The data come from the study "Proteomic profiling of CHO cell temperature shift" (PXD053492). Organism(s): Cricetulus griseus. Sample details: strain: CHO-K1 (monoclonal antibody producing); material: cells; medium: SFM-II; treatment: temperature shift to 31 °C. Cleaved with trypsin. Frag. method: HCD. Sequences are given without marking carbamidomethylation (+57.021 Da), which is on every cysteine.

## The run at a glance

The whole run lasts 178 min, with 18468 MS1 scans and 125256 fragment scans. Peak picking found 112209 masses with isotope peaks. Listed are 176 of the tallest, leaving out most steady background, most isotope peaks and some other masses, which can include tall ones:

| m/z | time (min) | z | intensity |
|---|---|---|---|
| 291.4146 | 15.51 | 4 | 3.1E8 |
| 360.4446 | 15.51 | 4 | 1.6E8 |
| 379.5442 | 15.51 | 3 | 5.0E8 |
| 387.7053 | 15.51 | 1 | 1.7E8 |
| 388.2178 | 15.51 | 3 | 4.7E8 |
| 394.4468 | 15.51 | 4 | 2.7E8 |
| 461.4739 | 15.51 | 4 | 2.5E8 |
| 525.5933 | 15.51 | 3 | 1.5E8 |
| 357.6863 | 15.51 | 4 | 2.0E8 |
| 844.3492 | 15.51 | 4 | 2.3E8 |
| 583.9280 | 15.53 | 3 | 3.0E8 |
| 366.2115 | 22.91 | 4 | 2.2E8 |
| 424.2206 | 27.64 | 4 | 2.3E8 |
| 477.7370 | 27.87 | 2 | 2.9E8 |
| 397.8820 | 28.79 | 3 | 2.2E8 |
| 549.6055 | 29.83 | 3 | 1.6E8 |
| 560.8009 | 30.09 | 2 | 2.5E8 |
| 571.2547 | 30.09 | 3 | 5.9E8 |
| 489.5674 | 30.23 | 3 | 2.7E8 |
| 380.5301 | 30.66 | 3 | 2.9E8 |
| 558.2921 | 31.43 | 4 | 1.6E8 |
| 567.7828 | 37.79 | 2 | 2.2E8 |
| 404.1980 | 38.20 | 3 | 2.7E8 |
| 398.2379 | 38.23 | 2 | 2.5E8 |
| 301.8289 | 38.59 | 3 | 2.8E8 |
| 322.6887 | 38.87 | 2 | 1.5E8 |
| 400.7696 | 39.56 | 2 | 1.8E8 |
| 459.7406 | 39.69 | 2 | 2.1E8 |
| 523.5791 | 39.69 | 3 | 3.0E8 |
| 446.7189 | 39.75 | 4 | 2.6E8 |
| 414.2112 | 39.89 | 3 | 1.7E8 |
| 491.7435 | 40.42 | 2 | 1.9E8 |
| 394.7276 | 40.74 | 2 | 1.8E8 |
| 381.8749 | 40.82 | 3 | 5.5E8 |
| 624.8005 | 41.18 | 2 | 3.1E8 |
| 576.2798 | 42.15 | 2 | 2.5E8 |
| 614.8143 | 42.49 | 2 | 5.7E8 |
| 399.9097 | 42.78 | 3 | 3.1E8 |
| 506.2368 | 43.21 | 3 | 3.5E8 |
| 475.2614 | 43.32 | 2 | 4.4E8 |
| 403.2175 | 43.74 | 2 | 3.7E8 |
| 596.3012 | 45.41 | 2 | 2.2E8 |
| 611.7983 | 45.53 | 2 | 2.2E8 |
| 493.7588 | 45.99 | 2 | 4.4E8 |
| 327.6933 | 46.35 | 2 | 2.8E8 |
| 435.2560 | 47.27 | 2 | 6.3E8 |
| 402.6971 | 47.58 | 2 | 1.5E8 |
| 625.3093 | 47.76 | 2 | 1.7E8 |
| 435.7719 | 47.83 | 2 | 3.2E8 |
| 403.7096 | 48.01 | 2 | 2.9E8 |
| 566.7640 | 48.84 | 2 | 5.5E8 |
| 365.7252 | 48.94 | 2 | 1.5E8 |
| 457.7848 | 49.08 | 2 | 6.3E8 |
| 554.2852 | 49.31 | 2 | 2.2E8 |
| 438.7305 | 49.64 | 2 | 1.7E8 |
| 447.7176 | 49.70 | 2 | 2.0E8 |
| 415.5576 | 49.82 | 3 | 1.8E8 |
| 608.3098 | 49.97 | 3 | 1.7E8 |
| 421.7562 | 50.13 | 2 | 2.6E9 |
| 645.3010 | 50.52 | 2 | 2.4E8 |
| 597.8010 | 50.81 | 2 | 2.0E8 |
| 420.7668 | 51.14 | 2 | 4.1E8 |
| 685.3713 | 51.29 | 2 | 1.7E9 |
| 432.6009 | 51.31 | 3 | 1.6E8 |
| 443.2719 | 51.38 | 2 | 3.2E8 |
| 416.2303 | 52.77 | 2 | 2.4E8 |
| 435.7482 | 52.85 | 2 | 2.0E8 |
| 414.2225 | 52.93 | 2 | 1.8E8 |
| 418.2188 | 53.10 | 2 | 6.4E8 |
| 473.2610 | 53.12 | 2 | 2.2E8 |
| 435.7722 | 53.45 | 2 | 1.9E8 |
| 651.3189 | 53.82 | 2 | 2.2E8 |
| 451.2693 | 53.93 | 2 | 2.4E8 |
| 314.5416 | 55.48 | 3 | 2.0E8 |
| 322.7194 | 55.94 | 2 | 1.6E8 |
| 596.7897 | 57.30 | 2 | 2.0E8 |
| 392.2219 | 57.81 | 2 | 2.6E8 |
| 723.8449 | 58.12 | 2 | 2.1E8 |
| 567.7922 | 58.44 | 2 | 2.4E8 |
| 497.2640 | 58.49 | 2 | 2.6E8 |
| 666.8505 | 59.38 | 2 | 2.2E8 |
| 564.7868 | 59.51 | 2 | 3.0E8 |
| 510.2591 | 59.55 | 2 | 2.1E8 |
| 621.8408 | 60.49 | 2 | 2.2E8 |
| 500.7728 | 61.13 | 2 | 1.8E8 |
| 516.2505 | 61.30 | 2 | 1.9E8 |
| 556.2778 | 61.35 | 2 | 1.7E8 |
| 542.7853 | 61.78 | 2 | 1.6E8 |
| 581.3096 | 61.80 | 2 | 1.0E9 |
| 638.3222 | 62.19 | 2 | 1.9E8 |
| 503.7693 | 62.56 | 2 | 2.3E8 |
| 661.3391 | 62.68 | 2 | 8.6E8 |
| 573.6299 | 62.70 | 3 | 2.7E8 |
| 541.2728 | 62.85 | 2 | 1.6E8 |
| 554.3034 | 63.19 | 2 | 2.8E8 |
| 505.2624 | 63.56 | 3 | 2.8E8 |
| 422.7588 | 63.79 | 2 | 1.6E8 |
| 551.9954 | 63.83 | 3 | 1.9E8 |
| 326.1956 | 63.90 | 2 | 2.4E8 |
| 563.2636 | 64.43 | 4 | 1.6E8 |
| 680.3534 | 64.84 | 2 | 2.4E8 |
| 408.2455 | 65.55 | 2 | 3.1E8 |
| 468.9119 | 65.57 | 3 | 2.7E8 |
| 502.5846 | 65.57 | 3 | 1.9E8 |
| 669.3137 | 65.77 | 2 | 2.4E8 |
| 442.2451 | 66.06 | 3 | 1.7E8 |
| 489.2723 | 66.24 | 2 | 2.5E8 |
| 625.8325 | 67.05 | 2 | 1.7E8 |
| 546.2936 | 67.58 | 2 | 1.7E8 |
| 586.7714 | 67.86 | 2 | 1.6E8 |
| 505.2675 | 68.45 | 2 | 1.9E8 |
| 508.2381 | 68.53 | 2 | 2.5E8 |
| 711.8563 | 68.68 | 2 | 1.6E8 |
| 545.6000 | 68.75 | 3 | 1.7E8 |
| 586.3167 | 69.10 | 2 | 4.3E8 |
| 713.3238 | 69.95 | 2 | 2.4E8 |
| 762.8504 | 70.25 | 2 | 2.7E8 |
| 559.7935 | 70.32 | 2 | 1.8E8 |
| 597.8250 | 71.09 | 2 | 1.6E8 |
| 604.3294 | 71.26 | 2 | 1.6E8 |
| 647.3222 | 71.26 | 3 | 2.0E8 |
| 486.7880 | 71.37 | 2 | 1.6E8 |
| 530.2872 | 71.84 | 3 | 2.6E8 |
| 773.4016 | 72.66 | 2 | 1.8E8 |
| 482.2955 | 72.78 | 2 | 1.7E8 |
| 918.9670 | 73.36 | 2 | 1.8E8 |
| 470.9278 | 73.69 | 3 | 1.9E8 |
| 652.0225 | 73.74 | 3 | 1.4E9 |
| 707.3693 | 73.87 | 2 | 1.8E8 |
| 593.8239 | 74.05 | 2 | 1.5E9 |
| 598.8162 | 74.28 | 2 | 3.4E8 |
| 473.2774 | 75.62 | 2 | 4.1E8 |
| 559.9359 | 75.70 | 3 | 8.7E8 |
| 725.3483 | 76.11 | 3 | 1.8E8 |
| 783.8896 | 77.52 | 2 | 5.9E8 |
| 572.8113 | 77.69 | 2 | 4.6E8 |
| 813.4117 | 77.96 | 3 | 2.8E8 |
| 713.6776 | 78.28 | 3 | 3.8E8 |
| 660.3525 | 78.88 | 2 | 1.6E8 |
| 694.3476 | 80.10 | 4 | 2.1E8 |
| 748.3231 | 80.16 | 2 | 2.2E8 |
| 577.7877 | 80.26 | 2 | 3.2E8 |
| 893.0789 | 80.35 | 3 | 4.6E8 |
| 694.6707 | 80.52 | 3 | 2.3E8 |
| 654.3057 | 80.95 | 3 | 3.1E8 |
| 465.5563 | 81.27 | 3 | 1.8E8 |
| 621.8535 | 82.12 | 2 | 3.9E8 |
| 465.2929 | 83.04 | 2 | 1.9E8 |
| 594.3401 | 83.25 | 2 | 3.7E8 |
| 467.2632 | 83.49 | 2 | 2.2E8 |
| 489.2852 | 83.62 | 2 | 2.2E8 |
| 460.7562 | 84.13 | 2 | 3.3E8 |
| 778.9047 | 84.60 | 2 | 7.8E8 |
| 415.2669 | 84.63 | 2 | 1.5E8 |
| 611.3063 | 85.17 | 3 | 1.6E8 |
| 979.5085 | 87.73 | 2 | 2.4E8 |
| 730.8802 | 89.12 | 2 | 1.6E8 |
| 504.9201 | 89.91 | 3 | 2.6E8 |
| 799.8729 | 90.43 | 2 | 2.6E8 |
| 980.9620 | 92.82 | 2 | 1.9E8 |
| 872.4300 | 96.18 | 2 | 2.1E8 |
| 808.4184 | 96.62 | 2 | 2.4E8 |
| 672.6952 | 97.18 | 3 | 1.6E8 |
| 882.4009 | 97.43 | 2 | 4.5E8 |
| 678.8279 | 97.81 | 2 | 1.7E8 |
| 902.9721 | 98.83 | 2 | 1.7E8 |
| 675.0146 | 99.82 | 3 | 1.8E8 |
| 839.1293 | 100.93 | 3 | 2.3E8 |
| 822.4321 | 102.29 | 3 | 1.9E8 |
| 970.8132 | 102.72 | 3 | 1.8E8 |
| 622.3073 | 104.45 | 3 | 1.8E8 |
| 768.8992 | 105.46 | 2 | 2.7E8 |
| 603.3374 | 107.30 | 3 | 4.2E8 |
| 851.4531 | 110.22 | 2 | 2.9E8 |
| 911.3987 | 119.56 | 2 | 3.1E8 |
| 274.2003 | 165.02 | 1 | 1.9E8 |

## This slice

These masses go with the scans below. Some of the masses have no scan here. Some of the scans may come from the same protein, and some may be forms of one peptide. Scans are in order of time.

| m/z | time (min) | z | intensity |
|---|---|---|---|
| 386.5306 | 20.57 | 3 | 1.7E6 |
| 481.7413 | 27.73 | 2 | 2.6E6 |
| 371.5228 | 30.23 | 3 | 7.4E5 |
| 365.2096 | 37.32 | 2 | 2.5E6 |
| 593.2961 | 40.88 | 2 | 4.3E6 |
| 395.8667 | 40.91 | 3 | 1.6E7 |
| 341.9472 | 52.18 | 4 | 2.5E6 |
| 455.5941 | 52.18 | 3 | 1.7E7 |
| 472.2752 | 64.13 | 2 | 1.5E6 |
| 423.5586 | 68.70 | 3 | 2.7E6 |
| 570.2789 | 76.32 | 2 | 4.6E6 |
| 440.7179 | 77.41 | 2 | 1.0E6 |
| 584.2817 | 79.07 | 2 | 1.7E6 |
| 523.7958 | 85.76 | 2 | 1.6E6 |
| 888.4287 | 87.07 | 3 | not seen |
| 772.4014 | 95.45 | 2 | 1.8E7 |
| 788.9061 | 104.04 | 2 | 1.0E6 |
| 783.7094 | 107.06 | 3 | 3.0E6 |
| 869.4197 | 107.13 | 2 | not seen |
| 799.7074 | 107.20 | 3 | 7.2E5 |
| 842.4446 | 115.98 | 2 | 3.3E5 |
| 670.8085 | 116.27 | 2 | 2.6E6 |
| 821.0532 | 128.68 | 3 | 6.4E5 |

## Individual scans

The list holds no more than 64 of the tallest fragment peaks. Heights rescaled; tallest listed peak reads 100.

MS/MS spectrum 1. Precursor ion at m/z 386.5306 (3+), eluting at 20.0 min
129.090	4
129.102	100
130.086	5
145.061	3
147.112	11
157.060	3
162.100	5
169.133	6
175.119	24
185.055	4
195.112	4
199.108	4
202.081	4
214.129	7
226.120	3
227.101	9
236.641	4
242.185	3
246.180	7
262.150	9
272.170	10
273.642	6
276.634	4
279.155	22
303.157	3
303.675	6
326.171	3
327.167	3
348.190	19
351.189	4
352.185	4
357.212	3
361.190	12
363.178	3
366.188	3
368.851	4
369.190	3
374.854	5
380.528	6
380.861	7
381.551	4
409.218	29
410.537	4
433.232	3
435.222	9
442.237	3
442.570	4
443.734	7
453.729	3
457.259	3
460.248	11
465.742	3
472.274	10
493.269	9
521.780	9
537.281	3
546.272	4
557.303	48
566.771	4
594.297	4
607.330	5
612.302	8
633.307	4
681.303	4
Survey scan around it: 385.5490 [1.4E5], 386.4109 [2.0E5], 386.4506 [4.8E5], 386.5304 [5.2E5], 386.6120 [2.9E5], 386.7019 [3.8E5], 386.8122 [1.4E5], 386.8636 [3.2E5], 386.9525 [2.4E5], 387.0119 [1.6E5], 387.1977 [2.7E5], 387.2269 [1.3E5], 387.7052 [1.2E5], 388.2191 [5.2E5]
Putative peptide: no reliable match

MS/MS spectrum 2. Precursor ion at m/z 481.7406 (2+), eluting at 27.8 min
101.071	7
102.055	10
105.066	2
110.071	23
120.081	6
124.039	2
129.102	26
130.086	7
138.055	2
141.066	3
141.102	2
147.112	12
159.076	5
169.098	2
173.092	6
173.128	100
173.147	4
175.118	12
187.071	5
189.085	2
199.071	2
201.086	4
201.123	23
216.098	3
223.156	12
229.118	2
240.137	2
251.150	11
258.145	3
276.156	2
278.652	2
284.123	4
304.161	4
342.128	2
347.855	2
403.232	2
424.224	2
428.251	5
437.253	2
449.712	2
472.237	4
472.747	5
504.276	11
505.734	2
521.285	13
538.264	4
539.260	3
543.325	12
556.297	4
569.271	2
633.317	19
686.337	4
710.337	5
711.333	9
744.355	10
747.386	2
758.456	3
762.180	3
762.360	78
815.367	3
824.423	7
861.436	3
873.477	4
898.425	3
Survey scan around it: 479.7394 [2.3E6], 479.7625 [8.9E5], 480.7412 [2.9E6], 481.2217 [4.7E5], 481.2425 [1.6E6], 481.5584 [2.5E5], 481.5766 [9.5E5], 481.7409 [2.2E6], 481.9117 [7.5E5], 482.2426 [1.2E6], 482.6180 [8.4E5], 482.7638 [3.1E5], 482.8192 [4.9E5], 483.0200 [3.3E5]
Putative peptide: TVEETVER
ID confidence: 0.99
From: threonine--tRNA ligase (Tars1, G3HIQ0)
Ion assignments:
ion	m/z
imm. E	102.055
a_2	173.128
y_1	175.118
b_2	201.123
internal-VE	229.118
y_2	304.161
y_3	403.232
y_4	504.276
y_5	633.317
y_6-H2O	744.355
y_6	762.360
y_7	861.436

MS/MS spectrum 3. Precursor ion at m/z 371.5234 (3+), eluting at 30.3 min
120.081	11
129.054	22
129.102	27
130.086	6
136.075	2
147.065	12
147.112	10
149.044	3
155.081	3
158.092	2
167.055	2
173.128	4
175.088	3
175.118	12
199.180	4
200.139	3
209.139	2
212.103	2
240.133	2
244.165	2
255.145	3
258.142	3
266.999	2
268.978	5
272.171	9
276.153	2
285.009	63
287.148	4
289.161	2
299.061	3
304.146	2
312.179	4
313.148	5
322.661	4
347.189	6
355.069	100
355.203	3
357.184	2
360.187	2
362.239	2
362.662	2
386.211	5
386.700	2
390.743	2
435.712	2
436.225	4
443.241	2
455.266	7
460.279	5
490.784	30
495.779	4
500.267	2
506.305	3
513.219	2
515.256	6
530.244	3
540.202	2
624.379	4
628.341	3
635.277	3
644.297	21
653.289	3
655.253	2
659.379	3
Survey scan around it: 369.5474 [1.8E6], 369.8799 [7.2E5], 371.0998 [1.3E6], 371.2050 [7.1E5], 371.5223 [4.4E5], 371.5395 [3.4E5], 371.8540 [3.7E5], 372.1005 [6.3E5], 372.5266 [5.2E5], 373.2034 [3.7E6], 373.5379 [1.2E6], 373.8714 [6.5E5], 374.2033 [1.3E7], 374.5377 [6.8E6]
Putative peptide: AEHDSLLAEK
ID confidence: 0.90
From: threonine--tRNA ligase (Tars1, G3HIQ0)
Ion assignments:
ion	m/z
y_1-H2O	129.102
y_1-NH3	130.086
y_1	147.112
y_2-H2O	258.142
y_2	276.153
y_3	347.189
y_4-NH3	443.241
y_4	460.279
b_5	540.202
b_6-H2O	635.277
b_6	653.289

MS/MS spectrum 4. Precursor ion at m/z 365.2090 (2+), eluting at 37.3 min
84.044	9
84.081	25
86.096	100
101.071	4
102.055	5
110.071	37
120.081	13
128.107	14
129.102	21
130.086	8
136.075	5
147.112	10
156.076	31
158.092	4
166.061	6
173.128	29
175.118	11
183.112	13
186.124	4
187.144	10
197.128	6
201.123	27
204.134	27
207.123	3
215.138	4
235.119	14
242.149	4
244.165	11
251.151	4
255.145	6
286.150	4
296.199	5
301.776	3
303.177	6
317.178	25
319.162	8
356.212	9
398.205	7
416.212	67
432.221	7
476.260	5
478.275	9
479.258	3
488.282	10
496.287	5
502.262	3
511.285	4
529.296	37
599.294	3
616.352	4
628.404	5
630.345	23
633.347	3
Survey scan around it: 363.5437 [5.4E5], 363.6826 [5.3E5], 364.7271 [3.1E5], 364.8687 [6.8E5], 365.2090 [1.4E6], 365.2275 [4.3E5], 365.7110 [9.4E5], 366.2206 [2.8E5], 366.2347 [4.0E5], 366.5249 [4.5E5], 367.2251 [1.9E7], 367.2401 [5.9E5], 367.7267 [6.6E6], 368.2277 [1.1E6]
Putative peptide: VTLPDGK
ID confidence: 0.99
From: threonine--tRNA ligase (Tars1, G3HIQ0)
Ion assignments:
ion	m/z
imm. K-NH3	84.081
imm. L/I	86.096
y_1-H2O	129.102
y_1-NH3	130.086
y_1	147.112
a_2	173.128
b_2-H2O	183.112
y_2-H2O	186.124
internal-TL-CO	187.144
internal-TL-H2O	197.128
b_2	201.123
y_2	204.134
internal-TL	215.138
b_3-H2O	296.199
y_3	319.162
y_4-H2O	398.205
y_4	416.212
y_5-H2O	511.285
y_5	529.296
y_6	630.345

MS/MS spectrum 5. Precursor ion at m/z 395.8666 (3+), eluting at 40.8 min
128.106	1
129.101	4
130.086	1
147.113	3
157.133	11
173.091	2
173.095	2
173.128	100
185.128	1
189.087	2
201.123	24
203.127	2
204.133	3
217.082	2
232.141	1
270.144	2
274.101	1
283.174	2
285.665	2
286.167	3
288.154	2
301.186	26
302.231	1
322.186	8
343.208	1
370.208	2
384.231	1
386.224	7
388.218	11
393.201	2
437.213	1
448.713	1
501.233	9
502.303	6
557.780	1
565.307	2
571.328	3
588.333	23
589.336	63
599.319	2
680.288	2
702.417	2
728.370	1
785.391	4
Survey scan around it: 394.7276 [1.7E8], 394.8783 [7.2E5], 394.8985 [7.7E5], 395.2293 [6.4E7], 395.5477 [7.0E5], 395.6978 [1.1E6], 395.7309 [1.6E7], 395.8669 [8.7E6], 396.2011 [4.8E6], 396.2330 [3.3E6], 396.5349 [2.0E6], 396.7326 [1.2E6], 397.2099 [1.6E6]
Putative peptide: AISEGYKDFR
ID confidence: 0.90
From: Cytidine deaminase (Cda, A0A9J7FAZ8)
Ion assignments:
ion	m/z
a_2	157.133
b_2	185.128
y_2	322.186
y_6(2+)	393.201
y_3	437.213
y_7-H2O(2+)	448.713
y_8(2+)	501.233
y_9(2+)	557.780
y_4	565.307
y_5	728.370
y_6	785.391

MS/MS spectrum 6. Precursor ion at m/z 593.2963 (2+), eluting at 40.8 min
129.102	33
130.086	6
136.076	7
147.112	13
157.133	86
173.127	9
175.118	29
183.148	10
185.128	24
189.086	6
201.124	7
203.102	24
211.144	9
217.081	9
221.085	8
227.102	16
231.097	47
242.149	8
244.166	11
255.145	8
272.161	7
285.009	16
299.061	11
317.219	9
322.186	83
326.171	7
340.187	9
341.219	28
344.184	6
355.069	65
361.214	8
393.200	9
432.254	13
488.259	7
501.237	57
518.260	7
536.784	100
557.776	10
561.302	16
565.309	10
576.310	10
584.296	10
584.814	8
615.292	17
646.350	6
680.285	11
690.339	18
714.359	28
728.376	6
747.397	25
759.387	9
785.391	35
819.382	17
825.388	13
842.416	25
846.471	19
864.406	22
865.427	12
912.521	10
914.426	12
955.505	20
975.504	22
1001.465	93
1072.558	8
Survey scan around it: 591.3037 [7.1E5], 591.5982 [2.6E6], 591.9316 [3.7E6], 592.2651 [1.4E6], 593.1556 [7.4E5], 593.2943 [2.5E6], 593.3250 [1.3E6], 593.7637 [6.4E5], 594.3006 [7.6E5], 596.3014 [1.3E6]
The same neutral mass as scan 5, at another charge and at about the same time. Recurring here: that scan's b_2, y_2, y_4, y_5, y_6, y_6(2+), y_8(2+) and y_9(2+).
Putative peptide: AISEGYKDFR
ID confidence: 0.99
From: Cytidine deaminase (Cda, A0A9J7FAZ8)
Ion assignments:
ion	m/z
imm. Y	136.076
a_2	157.133
y_1	175.118
b_2	185.128
a_3	244.166
b_3	272.161
y_2	322.186
y_6(2+)	393.200
y_8(2+)	501.237
y_9(2+)	557.776
y_4	565.309
precursor-H2O(2+)	584.296
y_5	728.376
y_6	785.391
b_8	864.406
y_7	914.426
y_8	1001.465
Probably co-isolated: TEIQVNCPPK [z=2] - y_1 147.112, b_2 231.097, y_3 341.219, y_5 615.292, y_6 714.359, y_7 842.416, y_8 955.505

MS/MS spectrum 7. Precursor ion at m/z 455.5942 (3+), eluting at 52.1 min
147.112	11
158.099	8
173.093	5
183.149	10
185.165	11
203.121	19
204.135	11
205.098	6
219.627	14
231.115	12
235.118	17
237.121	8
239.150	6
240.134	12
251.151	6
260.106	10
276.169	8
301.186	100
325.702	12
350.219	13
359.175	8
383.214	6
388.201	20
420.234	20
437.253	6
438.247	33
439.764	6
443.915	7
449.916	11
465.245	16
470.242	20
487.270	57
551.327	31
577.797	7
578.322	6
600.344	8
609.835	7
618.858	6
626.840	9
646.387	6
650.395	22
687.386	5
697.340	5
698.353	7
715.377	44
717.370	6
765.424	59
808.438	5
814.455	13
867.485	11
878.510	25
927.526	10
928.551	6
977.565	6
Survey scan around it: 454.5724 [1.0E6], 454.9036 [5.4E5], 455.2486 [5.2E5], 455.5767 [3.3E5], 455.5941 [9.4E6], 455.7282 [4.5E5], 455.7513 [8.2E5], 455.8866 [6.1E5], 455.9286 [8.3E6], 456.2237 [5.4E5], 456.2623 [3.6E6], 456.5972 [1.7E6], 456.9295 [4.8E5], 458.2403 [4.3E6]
Putative peptide: KQMVIDVLHPGK
ID confidence: 0.99
From: 40S ribosomal protein S24 (Rps24, A0A3L7IM36)
Ion assignments:
ion	m/z
y_1	147.112
internal-MV-CO	203.121
y_2	204.135
y_4(2+)	219.627
internal-MV	231.115
internal-HP	235.118
b_2-H2O	239.150
b_2-NH3	240.134
internal-LH	251.151
internal-QM	260.106
y_5(2+)	276.169
y_3	301.186
y_6(2+)	325.702
internal-VLH	350.219
internal-QMV	359.175
y_7(2+)	383.214
b_3	388.201
y_4-H2O	420.234
y_4	438.247
y_8(2+)	439.764
precursor-NH3(3+)	449.916
internal-DVLH	465.245
b_4-NH3	470.242
b_4	487.270
y_5	551.327
b_5	600.344
b_11(2+)	609.835
y_6	650.395
a_6	687.386
b_6-NH3	698.353
b_6	715.377
y_7	765.424
b_7	814.455
y_8	878.510
b_8	927.526
y_9	977.565

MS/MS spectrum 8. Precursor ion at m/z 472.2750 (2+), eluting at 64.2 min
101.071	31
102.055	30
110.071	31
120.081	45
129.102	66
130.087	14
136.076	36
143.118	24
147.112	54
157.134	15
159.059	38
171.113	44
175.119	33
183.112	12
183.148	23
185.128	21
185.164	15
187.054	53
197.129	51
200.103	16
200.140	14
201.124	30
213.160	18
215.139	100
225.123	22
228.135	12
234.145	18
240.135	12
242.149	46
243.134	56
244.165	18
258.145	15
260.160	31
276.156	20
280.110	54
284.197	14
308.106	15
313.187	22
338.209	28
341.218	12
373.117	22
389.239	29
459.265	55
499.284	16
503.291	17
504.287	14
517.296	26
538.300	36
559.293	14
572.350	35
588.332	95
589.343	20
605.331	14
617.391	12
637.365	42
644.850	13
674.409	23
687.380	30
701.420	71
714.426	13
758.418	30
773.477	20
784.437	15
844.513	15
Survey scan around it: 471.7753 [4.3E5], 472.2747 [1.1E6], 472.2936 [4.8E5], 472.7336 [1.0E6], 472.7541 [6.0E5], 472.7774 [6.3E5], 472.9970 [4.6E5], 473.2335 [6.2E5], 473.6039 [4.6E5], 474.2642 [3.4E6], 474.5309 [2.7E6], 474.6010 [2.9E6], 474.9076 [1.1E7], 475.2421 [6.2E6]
Putative peptide: ELLAQLEK
ID confidence: 0.99
From: Protein bicaudal D homolog 2 isoform X2 (Bicd2, A0A9J7FT12)
Ion assignments:
ion	m/z
imm. Q	101.071
a_1	102.055
y_1-H2O	129.102
y_1-NH3	130.087
y_1	147.112
a_2	215.139
b_2-H2O	225.123
b_2	243.134
y_2-H2O	258.145
y_2	276.156
internal-LAQ	313.187
b_3-H2O	338.209
y_3	389.239
y_4-H2O	499.284
y_4	517.296
y_5	588.332
y_6	701.420

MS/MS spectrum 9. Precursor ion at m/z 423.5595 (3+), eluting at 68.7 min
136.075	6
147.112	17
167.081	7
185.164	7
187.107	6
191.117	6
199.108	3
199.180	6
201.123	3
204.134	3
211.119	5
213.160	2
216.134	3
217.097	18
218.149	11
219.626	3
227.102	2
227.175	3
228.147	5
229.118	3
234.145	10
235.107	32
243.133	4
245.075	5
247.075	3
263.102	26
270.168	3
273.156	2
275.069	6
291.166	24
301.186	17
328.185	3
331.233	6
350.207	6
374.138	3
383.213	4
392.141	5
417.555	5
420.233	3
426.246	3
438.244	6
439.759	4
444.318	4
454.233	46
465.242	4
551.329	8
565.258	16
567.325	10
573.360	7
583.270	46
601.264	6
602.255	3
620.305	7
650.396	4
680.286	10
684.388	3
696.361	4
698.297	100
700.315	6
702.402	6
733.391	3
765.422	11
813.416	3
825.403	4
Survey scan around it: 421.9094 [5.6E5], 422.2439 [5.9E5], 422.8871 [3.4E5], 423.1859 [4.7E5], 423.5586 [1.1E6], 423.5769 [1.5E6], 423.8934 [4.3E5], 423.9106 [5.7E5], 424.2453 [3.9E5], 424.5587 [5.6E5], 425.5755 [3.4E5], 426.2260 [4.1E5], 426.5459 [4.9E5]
Relative to scan 7, the neutral mass is about 96.10 Da lighter. The peaks in common include that scan's y_3, y_4, y_4(2+), y_5, y_6, y_7, y_7(2+) and y_8(2+).
Putative peptide: QM(diox)VIDVLHPGK
ID confidence: 0.85
From: 40S ribosomal protein S24 (Rps24, A0A3L7IM36)
Ion assignments:
ion	m/z
y_1	147.112
y_2-NH3	187.107
y_2	204.134
y_4(2+)	219.626
b_2-NH3	275.069
y_3	301.186
b_3-NH3	374.138
y_7(2+)	383.213
precursor-H2O(3+)	417.555
y_4-H2O	420.233
y_4	438.244
y_8(2+)	439.759
y_5	551.329
b_5-H2O	601.264
y_6	650.396
y_7	765.422
b_7-H2O	813.416

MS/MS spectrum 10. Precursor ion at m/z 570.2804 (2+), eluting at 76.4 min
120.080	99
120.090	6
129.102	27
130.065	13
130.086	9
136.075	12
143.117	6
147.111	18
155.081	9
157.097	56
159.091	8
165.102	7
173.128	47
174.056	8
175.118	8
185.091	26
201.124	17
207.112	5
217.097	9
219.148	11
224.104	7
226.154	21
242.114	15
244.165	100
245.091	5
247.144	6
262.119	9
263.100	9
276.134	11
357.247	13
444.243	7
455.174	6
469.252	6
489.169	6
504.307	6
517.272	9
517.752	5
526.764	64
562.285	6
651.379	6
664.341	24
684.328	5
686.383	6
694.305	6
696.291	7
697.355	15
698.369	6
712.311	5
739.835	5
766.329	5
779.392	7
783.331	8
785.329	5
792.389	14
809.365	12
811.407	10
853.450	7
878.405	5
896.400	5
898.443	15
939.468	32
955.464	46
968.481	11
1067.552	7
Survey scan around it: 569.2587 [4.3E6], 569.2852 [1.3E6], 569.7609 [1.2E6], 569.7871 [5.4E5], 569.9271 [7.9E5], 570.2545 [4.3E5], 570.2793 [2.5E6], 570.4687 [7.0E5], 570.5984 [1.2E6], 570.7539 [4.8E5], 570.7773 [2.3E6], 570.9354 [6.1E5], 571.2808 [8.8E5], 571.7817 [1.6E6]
Putative peptide: SPGSCFFLPK
ID confidence: 0.99
From: threonine--tRNA ligase (Tars1, G3HIQ0)
Ion assignments:
ion	m/z
imm. F	120.080
y_1-H2O	129.102
y_1-NH3	130.086
y_1	147.111
internal-PG	155.081
a_2	157.097
b_2	185.091
b_3-H2O	224.104
y_2-H2O	226.154
b_3	242.114
y_2	244.165
y_3	357.247
internal-CFF	455.174
b_5	489.169
y_4	504.307
y_9-H2O(2+)	517.752
y_9(2+)	526.764
y_5	651.379
y_6	811.407
b_8	896.400
y_7	898.443
y_8	955.464

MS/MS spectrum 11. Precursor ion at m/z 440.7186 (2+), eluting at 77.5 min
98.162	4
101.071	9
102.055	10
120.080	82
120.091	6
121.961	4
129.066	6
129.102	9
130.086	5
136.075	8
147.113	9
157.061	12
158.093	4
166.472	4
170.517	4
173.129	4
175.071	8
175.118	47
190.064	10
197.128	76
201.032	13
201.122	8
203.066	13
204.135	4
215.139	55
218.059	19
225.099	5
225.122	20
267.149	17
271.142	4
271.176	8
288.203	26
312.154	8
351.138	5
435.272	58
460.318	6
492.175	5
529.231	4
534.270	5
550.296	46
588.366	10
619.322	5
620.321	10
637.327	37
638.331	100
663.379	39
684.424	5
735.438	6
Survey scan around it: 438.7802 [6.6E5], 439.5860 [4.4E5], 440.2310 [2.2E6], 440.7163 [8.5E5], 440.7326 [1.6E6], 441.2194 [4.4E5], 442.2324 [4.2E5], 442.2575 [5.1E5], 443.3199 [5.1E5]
Putative peptide: GCLDFLR
ID confidence: 0.95
From: threonine--tRNA ligase (Tars1, G3HIQ0)
Ion assignments:
ion	m/z
imm. F	120.080
y_1-NH3	158.093
y_1	175.118
a_2	190.064
b_2	218.059
y_2-NH3	271.176
y_2	288.203
y_3	435.272
y_4	550.296
y_5	663.379

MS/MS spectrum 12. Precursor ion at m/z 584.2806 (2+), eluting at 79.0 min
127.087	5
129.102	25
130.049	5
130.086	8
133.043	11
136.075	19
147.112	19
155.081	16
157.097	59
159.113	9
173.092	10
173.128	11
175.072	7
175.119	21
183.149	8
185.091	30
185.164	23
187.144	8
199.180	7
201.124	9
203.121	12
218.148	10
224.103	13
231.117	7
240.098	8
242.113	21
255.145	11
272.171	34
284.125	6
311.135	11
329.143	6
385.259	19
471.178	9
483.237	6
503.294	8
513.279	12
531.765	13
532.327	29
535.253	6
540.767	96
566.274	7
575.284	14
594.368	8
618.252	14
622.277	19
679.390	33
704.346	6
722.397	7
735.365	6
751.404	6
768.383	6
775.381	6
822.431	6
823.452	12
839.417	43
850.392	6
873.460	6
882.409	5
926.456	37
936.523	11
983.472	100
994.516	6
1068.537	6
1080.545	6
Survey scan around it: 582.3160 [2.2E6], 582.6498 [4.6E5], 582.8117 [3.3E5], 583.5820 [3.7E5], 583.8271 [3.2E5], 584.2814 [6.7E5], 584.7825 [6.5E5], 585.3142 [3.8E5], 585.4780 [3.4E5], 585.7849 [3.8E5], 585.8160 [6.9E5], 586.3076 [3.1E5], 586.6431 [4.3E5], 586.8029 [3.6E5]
Putative peptide: SPGSCFFLPR
ID confidence: 0.99
From: threonine--tRNA ligase (Tars3, A0A8C2MPQ3)
Ion assignments:
ion	m/z
internal-PG-CO	127.087
imm. C(cam)	133.043
internal-PG	155.081
a_2	157.097
y_1	175.119
b_2	185.091
b_3-H2O	224.103
b_3	242.113
y_2-NH3	255.145
y_2	272.171
b_4-H2O	311.135
b_4	329.143
y_3	385.259
y_8-H2O(2+)	483.237
y_9-H2O(2+)	531.765
y_4	532.327
y_9(2+)	540.767
precursor-H2O(2+)	575.284
y_5	679.390
y_6	839.417
y_7	926.456
y_8	983.472
y_9	1080.545

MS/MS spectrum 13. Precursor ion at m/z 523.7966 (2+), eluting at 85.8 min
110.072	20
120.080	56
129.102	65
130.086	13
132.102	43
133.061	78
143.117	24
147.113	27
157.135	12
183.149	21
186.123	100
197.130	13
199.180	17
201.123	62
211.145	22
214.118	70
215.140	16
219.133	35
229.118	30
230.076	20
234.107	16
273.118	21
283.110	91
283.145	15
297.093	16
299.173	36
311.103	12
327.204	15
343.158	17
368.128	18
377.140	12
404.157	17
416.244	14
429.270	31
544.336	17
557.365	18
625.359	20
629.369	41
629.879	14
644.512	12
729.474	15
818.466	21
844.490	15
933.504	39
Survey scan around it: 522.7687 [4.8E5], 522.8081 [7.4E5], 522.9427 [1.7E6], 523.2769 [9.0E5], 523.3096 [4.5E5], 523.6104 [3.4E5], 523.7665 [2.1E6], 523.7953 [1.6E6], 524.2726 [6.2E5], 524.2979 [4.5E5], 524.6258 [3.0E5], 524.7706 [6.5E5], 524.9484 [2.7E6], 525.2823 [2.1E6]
Putative peptide: no confident match

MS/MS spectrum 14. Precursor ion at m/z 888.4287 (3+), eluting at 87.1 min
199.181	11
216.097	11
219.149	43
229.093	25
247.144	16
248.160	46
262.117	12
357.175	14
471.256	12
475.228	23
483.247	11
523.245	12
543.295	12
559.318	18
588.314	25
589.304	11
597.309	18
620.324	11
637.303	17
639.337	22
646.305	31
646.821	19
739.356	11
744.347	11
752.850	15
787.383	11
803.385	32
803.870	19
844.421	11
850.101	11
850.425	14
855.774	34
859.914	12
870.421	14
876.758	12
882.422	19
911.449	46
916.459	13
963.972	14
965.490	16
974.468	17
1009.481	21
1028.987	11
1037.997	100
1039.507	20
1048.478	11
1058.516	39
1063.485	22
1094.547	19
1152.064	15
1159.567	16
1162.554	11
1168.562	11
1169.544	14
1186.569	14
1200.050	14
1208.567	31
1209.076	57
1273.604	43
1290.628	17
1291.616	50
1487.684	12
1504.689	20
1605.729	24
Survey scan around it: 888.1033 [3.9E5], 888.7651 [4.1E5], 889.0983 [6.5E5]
Putative peptide: unassigned
Seems to contain ions of: VFNNIGADLLTGGESENKEDGLQNK [z=3] - b_2 247.144, b_4 475.228, y_5 559.318, b_5 588.314, y_7 803.385, y_14 1504.689, y_15 1605.729

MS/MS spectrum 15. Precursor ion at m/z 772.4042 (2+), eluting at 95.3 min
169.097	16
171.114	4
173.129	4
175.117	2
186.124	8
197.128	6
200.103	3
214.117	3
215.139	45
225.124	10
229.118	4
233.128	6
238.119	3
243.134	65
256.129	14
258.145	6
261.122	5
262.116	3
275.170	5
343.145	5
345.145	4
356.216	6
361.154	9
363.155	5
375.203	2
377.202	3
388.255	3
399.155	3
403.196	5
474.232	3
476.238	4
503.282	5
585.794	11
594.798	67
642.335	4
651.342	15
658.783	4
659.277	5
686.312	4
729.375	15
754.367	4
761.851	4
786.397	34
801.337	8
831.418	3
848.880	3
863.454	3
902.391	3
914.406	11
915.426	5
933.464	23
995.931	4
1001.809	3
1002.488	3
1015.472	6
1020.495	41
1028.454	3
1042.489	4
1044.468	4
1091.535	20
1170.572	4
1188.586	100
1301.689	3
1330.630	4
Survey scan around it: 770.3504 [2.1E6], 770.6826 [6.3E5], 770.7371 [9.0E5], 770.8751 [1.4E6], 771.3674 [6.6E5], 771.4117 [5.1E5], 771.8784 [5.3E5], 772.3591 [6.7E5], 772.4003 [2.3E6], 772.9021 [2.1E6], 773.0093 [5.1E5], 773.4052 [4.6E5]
Putative peptide: ELLPASFGPEDLQK
ID confidence: 0.99
From: Cytidine deaminase (Cda, A0A9J7FAZ8)
Ion assignments:
ion	m/z
internal-PA	169.097
a_2	215.139
b_2-H2O	225.124
internal-DL	229.118
internal-PAS-H2O	238.119
b_2	243.134
internal-PAS	256.129
y_2-NH3	258.145
y_2	275.170
b_3	356.216
y_3	388.255
internal-PASF	403.196
y_4	503.282
y_11-H2O(2+)	585.794
y_11(2+)	594.798
y_12-H2O(2+)	642.335
y_12(2+)	651.342
y_6	729.375
y_7	786.397
y_8	933.464
y_9-H2O	1002.488
y_9	1020.495
y_10	1091.535
y_11-H2O	1170.572
y_11	1188.586

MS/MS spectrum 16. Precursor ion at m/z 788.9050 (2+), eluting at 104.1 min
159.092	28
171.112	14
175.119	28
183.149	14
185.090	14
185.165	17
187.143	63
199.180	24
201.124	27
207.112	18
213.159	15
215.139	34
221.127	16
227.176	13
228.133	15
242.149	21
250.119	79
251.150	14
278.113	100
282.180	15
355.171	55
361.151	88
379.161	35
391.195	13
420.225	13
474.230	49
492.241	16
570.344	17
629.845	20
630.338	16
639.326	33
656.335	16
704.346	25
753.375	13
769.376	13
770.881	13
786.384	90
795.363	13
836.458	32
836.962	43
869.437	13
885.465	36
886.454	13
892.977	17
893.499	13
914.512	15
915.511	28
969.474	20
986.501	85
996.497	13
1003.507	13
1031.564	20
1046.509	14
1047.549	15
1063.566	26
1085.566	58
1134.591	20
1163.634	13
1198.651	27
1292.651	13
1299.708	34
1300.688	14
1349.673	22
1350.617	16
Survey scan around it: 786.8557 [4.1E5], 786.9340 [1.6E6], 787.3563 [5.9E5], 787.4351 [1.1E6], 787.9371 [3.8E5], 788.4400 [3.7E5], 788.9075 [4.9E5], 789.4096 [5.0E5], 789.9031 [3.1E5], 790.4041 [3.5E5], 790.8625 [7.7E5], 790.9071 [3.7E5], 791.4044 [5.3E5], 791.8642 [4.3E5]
Putative peptide: NYTLVTVFGNLHQA
ID confidence: 0.99
From: Nuclear pore complex protein Nup93 (Nup93, A0A8C2MRW7)
Ion assignments:
ion	m/z
internal-LV-CO	185.165
internal-TL-CO	187.143
internal-VT	201.124
internal-LV	213.159
internal-TL	215.139
internal-NL	228.133
a_2	250.119
internal-LH	251.150
b_2	278.113
y_3	355.171
b_3-H2O	361.151
b_3	379.161
b_4-H2O	474.230
b_4	492.241
y_6	639.326
y_7	786.384
y_8	885.465
y_9-NH3	969.474
y_9	986.501
y_10	1085.566
y_11	1198.651
y_12	1299.708

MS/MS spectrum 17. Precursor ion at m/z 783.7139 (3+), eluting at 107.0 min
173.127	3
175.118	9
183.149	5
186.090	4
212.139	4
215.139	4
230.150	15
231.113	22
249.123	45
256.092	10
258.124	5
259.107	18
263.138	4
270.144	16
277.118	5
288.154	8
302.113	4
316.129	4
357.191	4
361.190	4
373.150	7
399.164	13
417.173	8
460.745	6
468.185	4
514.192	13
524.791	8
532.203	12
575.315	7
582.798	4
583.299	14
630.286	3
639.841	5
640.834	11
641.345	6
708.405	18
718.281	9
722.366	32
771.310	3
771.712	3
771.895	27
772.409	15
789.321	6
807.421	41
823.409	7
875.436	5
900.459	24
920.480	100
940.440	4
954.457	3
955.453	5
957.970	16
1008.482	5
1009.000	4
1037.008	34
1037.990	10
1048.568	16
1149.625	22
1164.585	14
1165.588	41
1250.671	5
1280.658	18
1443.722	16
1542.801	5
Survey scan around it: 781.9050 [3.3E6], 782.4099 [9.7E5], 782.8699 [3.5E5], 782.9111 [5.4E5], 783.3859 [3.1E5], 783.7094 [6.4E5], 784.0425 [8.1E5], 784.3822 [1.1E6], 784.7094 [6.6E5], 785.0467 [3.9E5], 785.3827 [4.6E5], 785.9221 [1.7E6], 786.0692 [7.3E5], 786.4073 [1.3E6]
Putative peptide: EFGTDWAVYMTKPDGTYVIR
ID confidence: 0.90
From: Cytidine deaminase (Cda, A0A9J7FAZ8)
Ion assignments:
ion	m/z
y_1	175.118
internal-TK-H2O	212.139
internal-TK	230.150
a_2	249.123
internal-WA	258.124
b_2-H2O	259.107
internal-VY	263.138
b_2	277.118
internal-DW	302.113
b_3-H2O	316.129
internal-WAV	357.191
internal-MTK	361.190
internal-DWA	373.150
b_4-H2O	417.173
y_8(2+)	460.745
y_9(2+)	524.791
b_5-H2O	532.203
y_10(2+)	575.315
y_11(2+)	640.834
y_6	708.405
b_6-H2O	718.281
y_12(2+)	722.366
y_13(2+)	771.895
b_7-H2O	789.321
y_14(2+)	807.421
y_15(2+)	900.459
y_8	920.480
y_16(2+)	957.970
y_17(2+)	1008.482
y_18(2+)	1037.008
y_9	1048.568
y_10	1149.625
y_11	1280.658
y_12	1443.722
y_13	1542.801

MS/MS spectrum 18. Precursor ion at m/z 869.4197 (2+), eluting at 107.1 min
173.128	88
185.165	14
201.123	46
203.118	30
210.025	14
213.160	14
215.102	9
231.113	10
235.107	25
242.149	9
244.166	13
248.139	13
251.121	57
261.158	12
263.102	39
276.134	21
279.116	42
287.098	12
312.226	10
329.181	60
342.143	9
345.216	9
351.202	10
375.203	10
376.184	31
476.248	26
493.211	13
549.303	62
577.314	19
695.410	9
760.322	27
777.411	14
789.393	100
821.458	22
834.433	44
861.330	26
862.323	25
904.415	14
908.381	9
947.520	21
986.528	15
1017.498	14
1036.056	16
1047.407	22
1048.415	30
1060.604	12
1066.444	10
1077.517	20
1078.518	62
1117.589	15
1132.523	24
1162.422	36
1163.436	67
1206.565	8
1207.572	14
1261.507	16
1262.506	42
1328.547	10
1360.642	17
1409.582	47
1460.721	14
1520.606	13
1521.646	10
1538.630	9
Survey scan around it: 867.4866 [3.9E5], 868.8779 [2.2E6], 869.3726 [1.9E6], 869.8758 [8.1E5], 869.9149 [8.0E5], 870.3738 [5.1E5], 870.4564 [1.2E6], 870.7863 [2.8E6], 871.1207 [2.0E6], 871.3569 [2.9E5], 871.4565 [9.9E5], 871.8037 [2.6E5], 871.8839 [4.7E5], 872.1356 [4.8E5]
Putative peptide: FMVDIDLDPGCTLNK
ID confidence: 0.90
From: threonine--tRNA ligase (Tars1, G3HIQ0)
Ion assignments:
ion	m/z
a_2	251.121
y_2	261.158
b_2	279.116
b_4	493.211
y_7	789.393
y_8	904.415
y_9	1017.498
y_10	1132.523
y_12	1360.642

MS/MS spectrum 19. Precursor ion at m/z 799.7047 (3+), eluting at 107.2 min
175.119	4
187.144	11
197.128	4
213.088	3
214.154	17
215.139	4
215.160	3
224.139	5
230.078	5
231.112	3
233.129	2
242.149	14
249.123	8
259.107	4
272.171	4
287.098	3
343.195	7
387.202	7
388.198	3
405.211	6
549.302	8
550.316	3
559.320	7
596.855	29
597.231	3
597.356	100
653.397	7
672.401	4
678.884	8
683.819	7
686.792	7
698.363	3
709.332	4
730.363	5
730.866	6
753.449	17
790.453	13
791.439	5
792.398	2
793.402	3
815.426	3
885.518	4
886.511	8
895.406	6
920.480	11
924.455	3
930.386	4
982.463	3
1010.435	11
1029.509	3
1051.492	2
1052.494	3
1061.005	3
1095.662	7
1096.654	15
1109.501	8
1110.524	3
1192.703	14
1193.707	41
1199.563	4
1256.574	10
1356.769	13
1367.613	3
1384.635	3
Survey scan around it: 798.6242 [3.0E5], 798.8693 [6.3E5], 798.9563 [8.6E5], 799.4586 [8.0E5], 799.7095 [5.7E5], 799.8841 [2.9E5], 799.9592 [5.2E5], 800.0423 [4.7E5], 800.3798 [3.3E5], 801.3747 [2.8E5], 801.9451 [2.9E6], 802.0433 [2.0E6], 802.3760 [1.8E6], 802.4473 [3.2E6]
Putative peptide: EFGTDW(diox)AVYM(ox)TKPDGTYVIR
ID confidence: 0.40
From: Cytidine deaminase (Cda, A0A9J7FAZ8), if the peptide is right
Ion assignments:
ion	m/z
y_1	175.119
a_2	249.123
b_2-H2O	259.107
y_12-CH4SO(2+)	698.363
y_12(2+)	730.363
y_12(2+) isotope	730.866
y_14(2+)	815.426
y_8	920.480
y_15(2+)	924.455
y_18-NH3(2+)	1052.494
y_18(2+)	1061.005

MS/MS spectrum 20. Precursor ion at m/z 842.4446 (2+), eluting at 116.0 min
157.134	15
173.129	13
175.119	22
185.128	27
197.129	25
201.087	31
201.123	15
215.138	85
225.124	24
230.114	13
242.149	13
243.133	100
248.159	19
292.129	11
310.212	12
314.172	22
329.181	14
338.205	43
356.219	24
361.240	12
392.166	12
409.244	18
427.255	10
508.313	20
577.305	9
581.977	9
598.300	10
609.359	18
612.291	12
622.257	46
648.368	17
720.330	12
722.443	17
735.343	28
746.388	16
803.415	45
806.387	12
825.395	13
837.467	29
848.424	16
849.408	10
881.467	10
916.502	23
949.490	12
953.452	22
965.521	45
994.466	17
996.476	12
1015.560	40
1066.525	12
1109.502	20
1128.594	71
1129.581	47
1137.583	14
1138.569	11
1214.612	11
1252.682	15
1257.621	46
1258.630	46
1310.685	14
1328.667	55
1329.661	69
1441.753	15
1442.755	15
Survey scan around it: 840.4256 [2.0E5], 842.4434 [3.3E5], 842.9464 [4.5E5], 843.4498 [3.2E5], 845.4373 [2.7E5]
Putative peptide: ELLAEYQDLTFLTK
ID confidence: 0.99
From: Calcium and integrin-binding protein 1 (Cib1, G3IHT6)
Ion assignments:
ion	m/z
internal-LA-CO	157.134
internal-LA	185.128
internal-AE	201.087
a_2	215.138
b_2-H2O	225.124
b_2	243.133
y_2	248.159
internal-YQ	292.129
internal-LAE	314.172
b_3-H2O	338.205
b_3	356.219
y_3	361.240
b_4-H2O	409.244
b_4	427.255
y_4	508.313
y_5	609.359
y_6	722.443
y_7	837.467
y_8	965.521
y_9	1128.594
y_10	1257.621
y_10 isotope	1258.630
y_11	1328.667
y_11 isotope	1329.661
y_12	1441.753
y_12 isotope	1442.755

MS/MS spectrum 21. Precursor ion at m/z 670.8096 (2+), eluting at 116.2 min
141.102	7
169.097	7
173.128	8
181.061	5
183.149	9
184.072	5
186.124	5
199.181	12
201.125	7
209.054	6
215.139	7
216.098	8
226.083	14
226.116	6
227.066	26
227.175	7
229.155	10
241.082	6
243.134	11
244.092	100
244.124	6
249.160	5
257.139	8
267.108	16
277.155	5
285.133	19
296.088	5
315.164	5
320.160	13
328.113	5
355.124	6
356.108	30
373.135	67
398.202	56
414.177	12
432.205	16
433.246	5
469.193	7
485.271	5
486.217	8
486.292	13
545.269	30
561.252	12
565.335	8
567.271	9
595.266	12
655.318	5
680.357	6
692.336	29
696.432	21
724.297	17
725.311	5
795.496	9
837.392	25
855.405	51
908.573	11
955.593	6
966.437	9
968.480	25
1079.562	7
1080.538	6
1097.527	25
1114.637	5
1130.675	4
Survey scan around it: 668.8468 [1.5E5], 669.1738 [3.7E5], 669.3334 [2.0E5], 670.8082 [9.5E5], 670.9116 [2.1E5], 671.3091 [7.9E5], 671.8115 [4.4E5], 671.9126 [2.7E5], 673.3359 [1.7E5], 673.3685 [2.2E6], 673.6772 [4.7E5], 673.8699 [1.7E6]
Putative peptide: DQELYFFHEL
ID confidence: 0.99
From: threonine--tRNA ligase (Tars1, G3HIQ0)
Ion assignments:
ion	m/z
a_2	216.098
b_2-H2O	226.083
b_2-NH3	227.066
y_2-H2O	243.134
b_2	244.092
internal-LY-CO	249.160
internal-FH-CO	257.139
internal-HE	267.108
internal-LY	277.155
internal-FH	285.133
b_3-H2O	355.124
b_3-NH3	356.108
b_3	373.135
y_3	398.202
internal-FHE	414.177
internal-FFH	432.205
b_4-NH3	469.193
b_4	486.217
y_4	545.269
internal-YFFH	595.266
y_5	692.336
y_6-H2O	837.392
y_6	855.405
y_7	968.480
y_8	1097.527

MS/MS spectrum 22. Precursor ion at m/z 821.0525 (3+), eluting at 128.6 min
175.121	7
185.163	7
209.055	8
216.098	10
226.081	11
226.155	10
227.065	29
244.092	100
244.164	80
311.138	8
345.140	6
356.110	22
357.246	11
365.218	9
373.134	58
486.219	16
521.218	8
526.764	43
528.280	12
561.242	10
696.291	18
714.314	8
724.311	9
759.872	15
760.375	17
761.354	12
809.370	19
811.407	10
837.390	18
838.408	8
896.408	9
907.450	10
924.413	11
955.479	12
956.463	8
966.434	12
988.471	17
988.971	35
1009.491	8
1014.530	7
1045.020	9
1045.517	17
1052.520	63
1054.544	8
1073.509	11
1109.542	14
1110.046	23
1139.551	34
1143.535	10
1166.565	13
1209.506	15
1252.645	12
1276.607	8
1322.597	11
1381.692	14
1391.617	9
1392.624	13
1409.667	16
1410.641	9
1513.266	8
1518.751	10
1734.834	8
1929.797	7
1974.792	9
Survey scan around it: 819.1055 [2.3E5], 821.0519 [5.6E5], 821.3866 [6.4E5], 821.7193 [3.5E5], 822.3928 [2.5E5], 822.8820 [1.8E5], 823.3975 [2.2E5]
Relative to scan 21, this peptide measures about 1120.53 Da heavier. Shared peaks include scan 21's b_2, b_3 and b_4. Moved by the same mass: that scan's y_3 to 1518.751 (y_13 here).
Putative peptide: DQELYFFHELSPGSCFFLPK
ID confidence: 0.99
From: threonine--tRNA ligase (Tars1, G3HIQ0)
Ion assignments:
ion	m/z
a_2	216.098
b_2-H2O	226.081
y_2-H2O	226.155
b_2-NH3	227.065
b_2	244.092
y_2	244.164
internal-YF	311.138
a_3	345.140
b_3-NH3	356.110
y_3	357.246
b_3	373.134
b_4	486.219
y_9(2+)	526.764
internal-FFHE	561.242
y_13(2+)	759.872
y_13(2+) isotope	760.375
y_6	811.407
y_8	955.479
y_16(2+)	988.471
y_16(2+) isotope	988.971
y_17(2+)	1045.020
y_17(2+) isotope	1045.517
y_9	1052.520
y_18(2+)	1109.542
y_18(2+) isotope	1110.046
y_10	1139.551
b_9	1209.506
y_11	1252.645
b_10	1322.597
y_12	1381.692
b_11-H2O	1391.617
b_11-NH3	1392.624
y_13	1518.751

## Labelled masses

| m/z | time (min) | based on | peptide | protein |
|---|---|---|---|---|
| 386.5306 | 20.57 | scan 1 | not assigned | - |
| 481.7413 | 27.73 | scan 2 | TVEETVER | Tars1 |
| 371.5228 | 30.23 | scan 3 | AEHDSLLAEK | Tars1 |
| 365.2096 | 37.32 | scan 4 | VTLPDGK | Tars1 |
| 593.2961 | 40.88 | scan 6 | AISEGYKDFR | Cda |
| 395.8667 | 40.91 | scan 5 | AISEGYKDFR | Cda |
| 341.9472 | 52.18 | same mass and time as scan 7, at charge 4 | KQMVIDVLHPGK | Rps24 |
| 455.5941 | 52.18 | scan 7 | KQMVIDVLHPGK | Rps24 |
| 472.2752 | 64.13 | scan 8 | ELLAQLEK | Bicd2 |
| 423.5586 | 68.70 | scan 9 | QM(diox)VIDVLHPGK | Rps24 |
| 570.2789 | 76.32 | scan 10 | SPGSCFFLPK | Tars1 |
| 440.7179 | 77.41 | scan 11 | GCLDFLR | Tars1 |
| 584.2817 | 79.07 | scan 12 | SPGSCFFLPR | Tars3 |
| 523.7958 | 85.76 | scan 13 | not assigned | - |
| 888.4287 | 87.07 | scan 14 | not assigned | - |
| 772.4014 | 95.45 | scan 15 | ELLPASFGPEDLQK | Cda |
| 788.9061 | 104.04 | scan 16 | NYTLVTVFGNLHQA | Nup93 |
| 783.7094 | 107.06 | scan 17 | EFGTDWAVYMTKPDGTYVIR | Cda |
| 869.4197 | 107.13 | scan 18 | FMVDIDLDPGCTLNK | Tars1 |
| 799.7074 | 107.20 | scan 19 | EFGTDW(diox)AVYM(ox)TKPDGTYVIR (only a guess) | Cda, if the peptide is right |
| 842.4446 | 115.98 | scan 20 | ELLAEYQDLTFLTK | Cib1 |
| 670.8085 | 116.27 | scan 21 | DQELYFFHEL | Tars1 |
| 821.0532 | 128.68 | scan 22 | DQELYFFHELSPGSCFFLPK | Tars1 |

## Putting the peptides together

- Scans 2, 3, 4, 10, 11, 18, 21 and 22: 8 peptides of threonine--tRNA ligase (Tars1, G3HIQ0). These scans cover residues 65-74, 84-90, 328-347, 477-483, 645-659 and 699-706 of its 722 residues.
- Scans 5, 6, 15 and 17: 3 peptides of Cytidine deaminase (Cda, A0A9J7FAZ8). These scans cover residues 74-83, 108-127 and 131-144 of its 147 residues. Scan 19 may belong here too.
- Scans 7 and 9: 2 peptides of 40S ribosomal protein S24 (Rps24, A0A3L7IM36). These scans cover residues 21-32 of its 133 residues.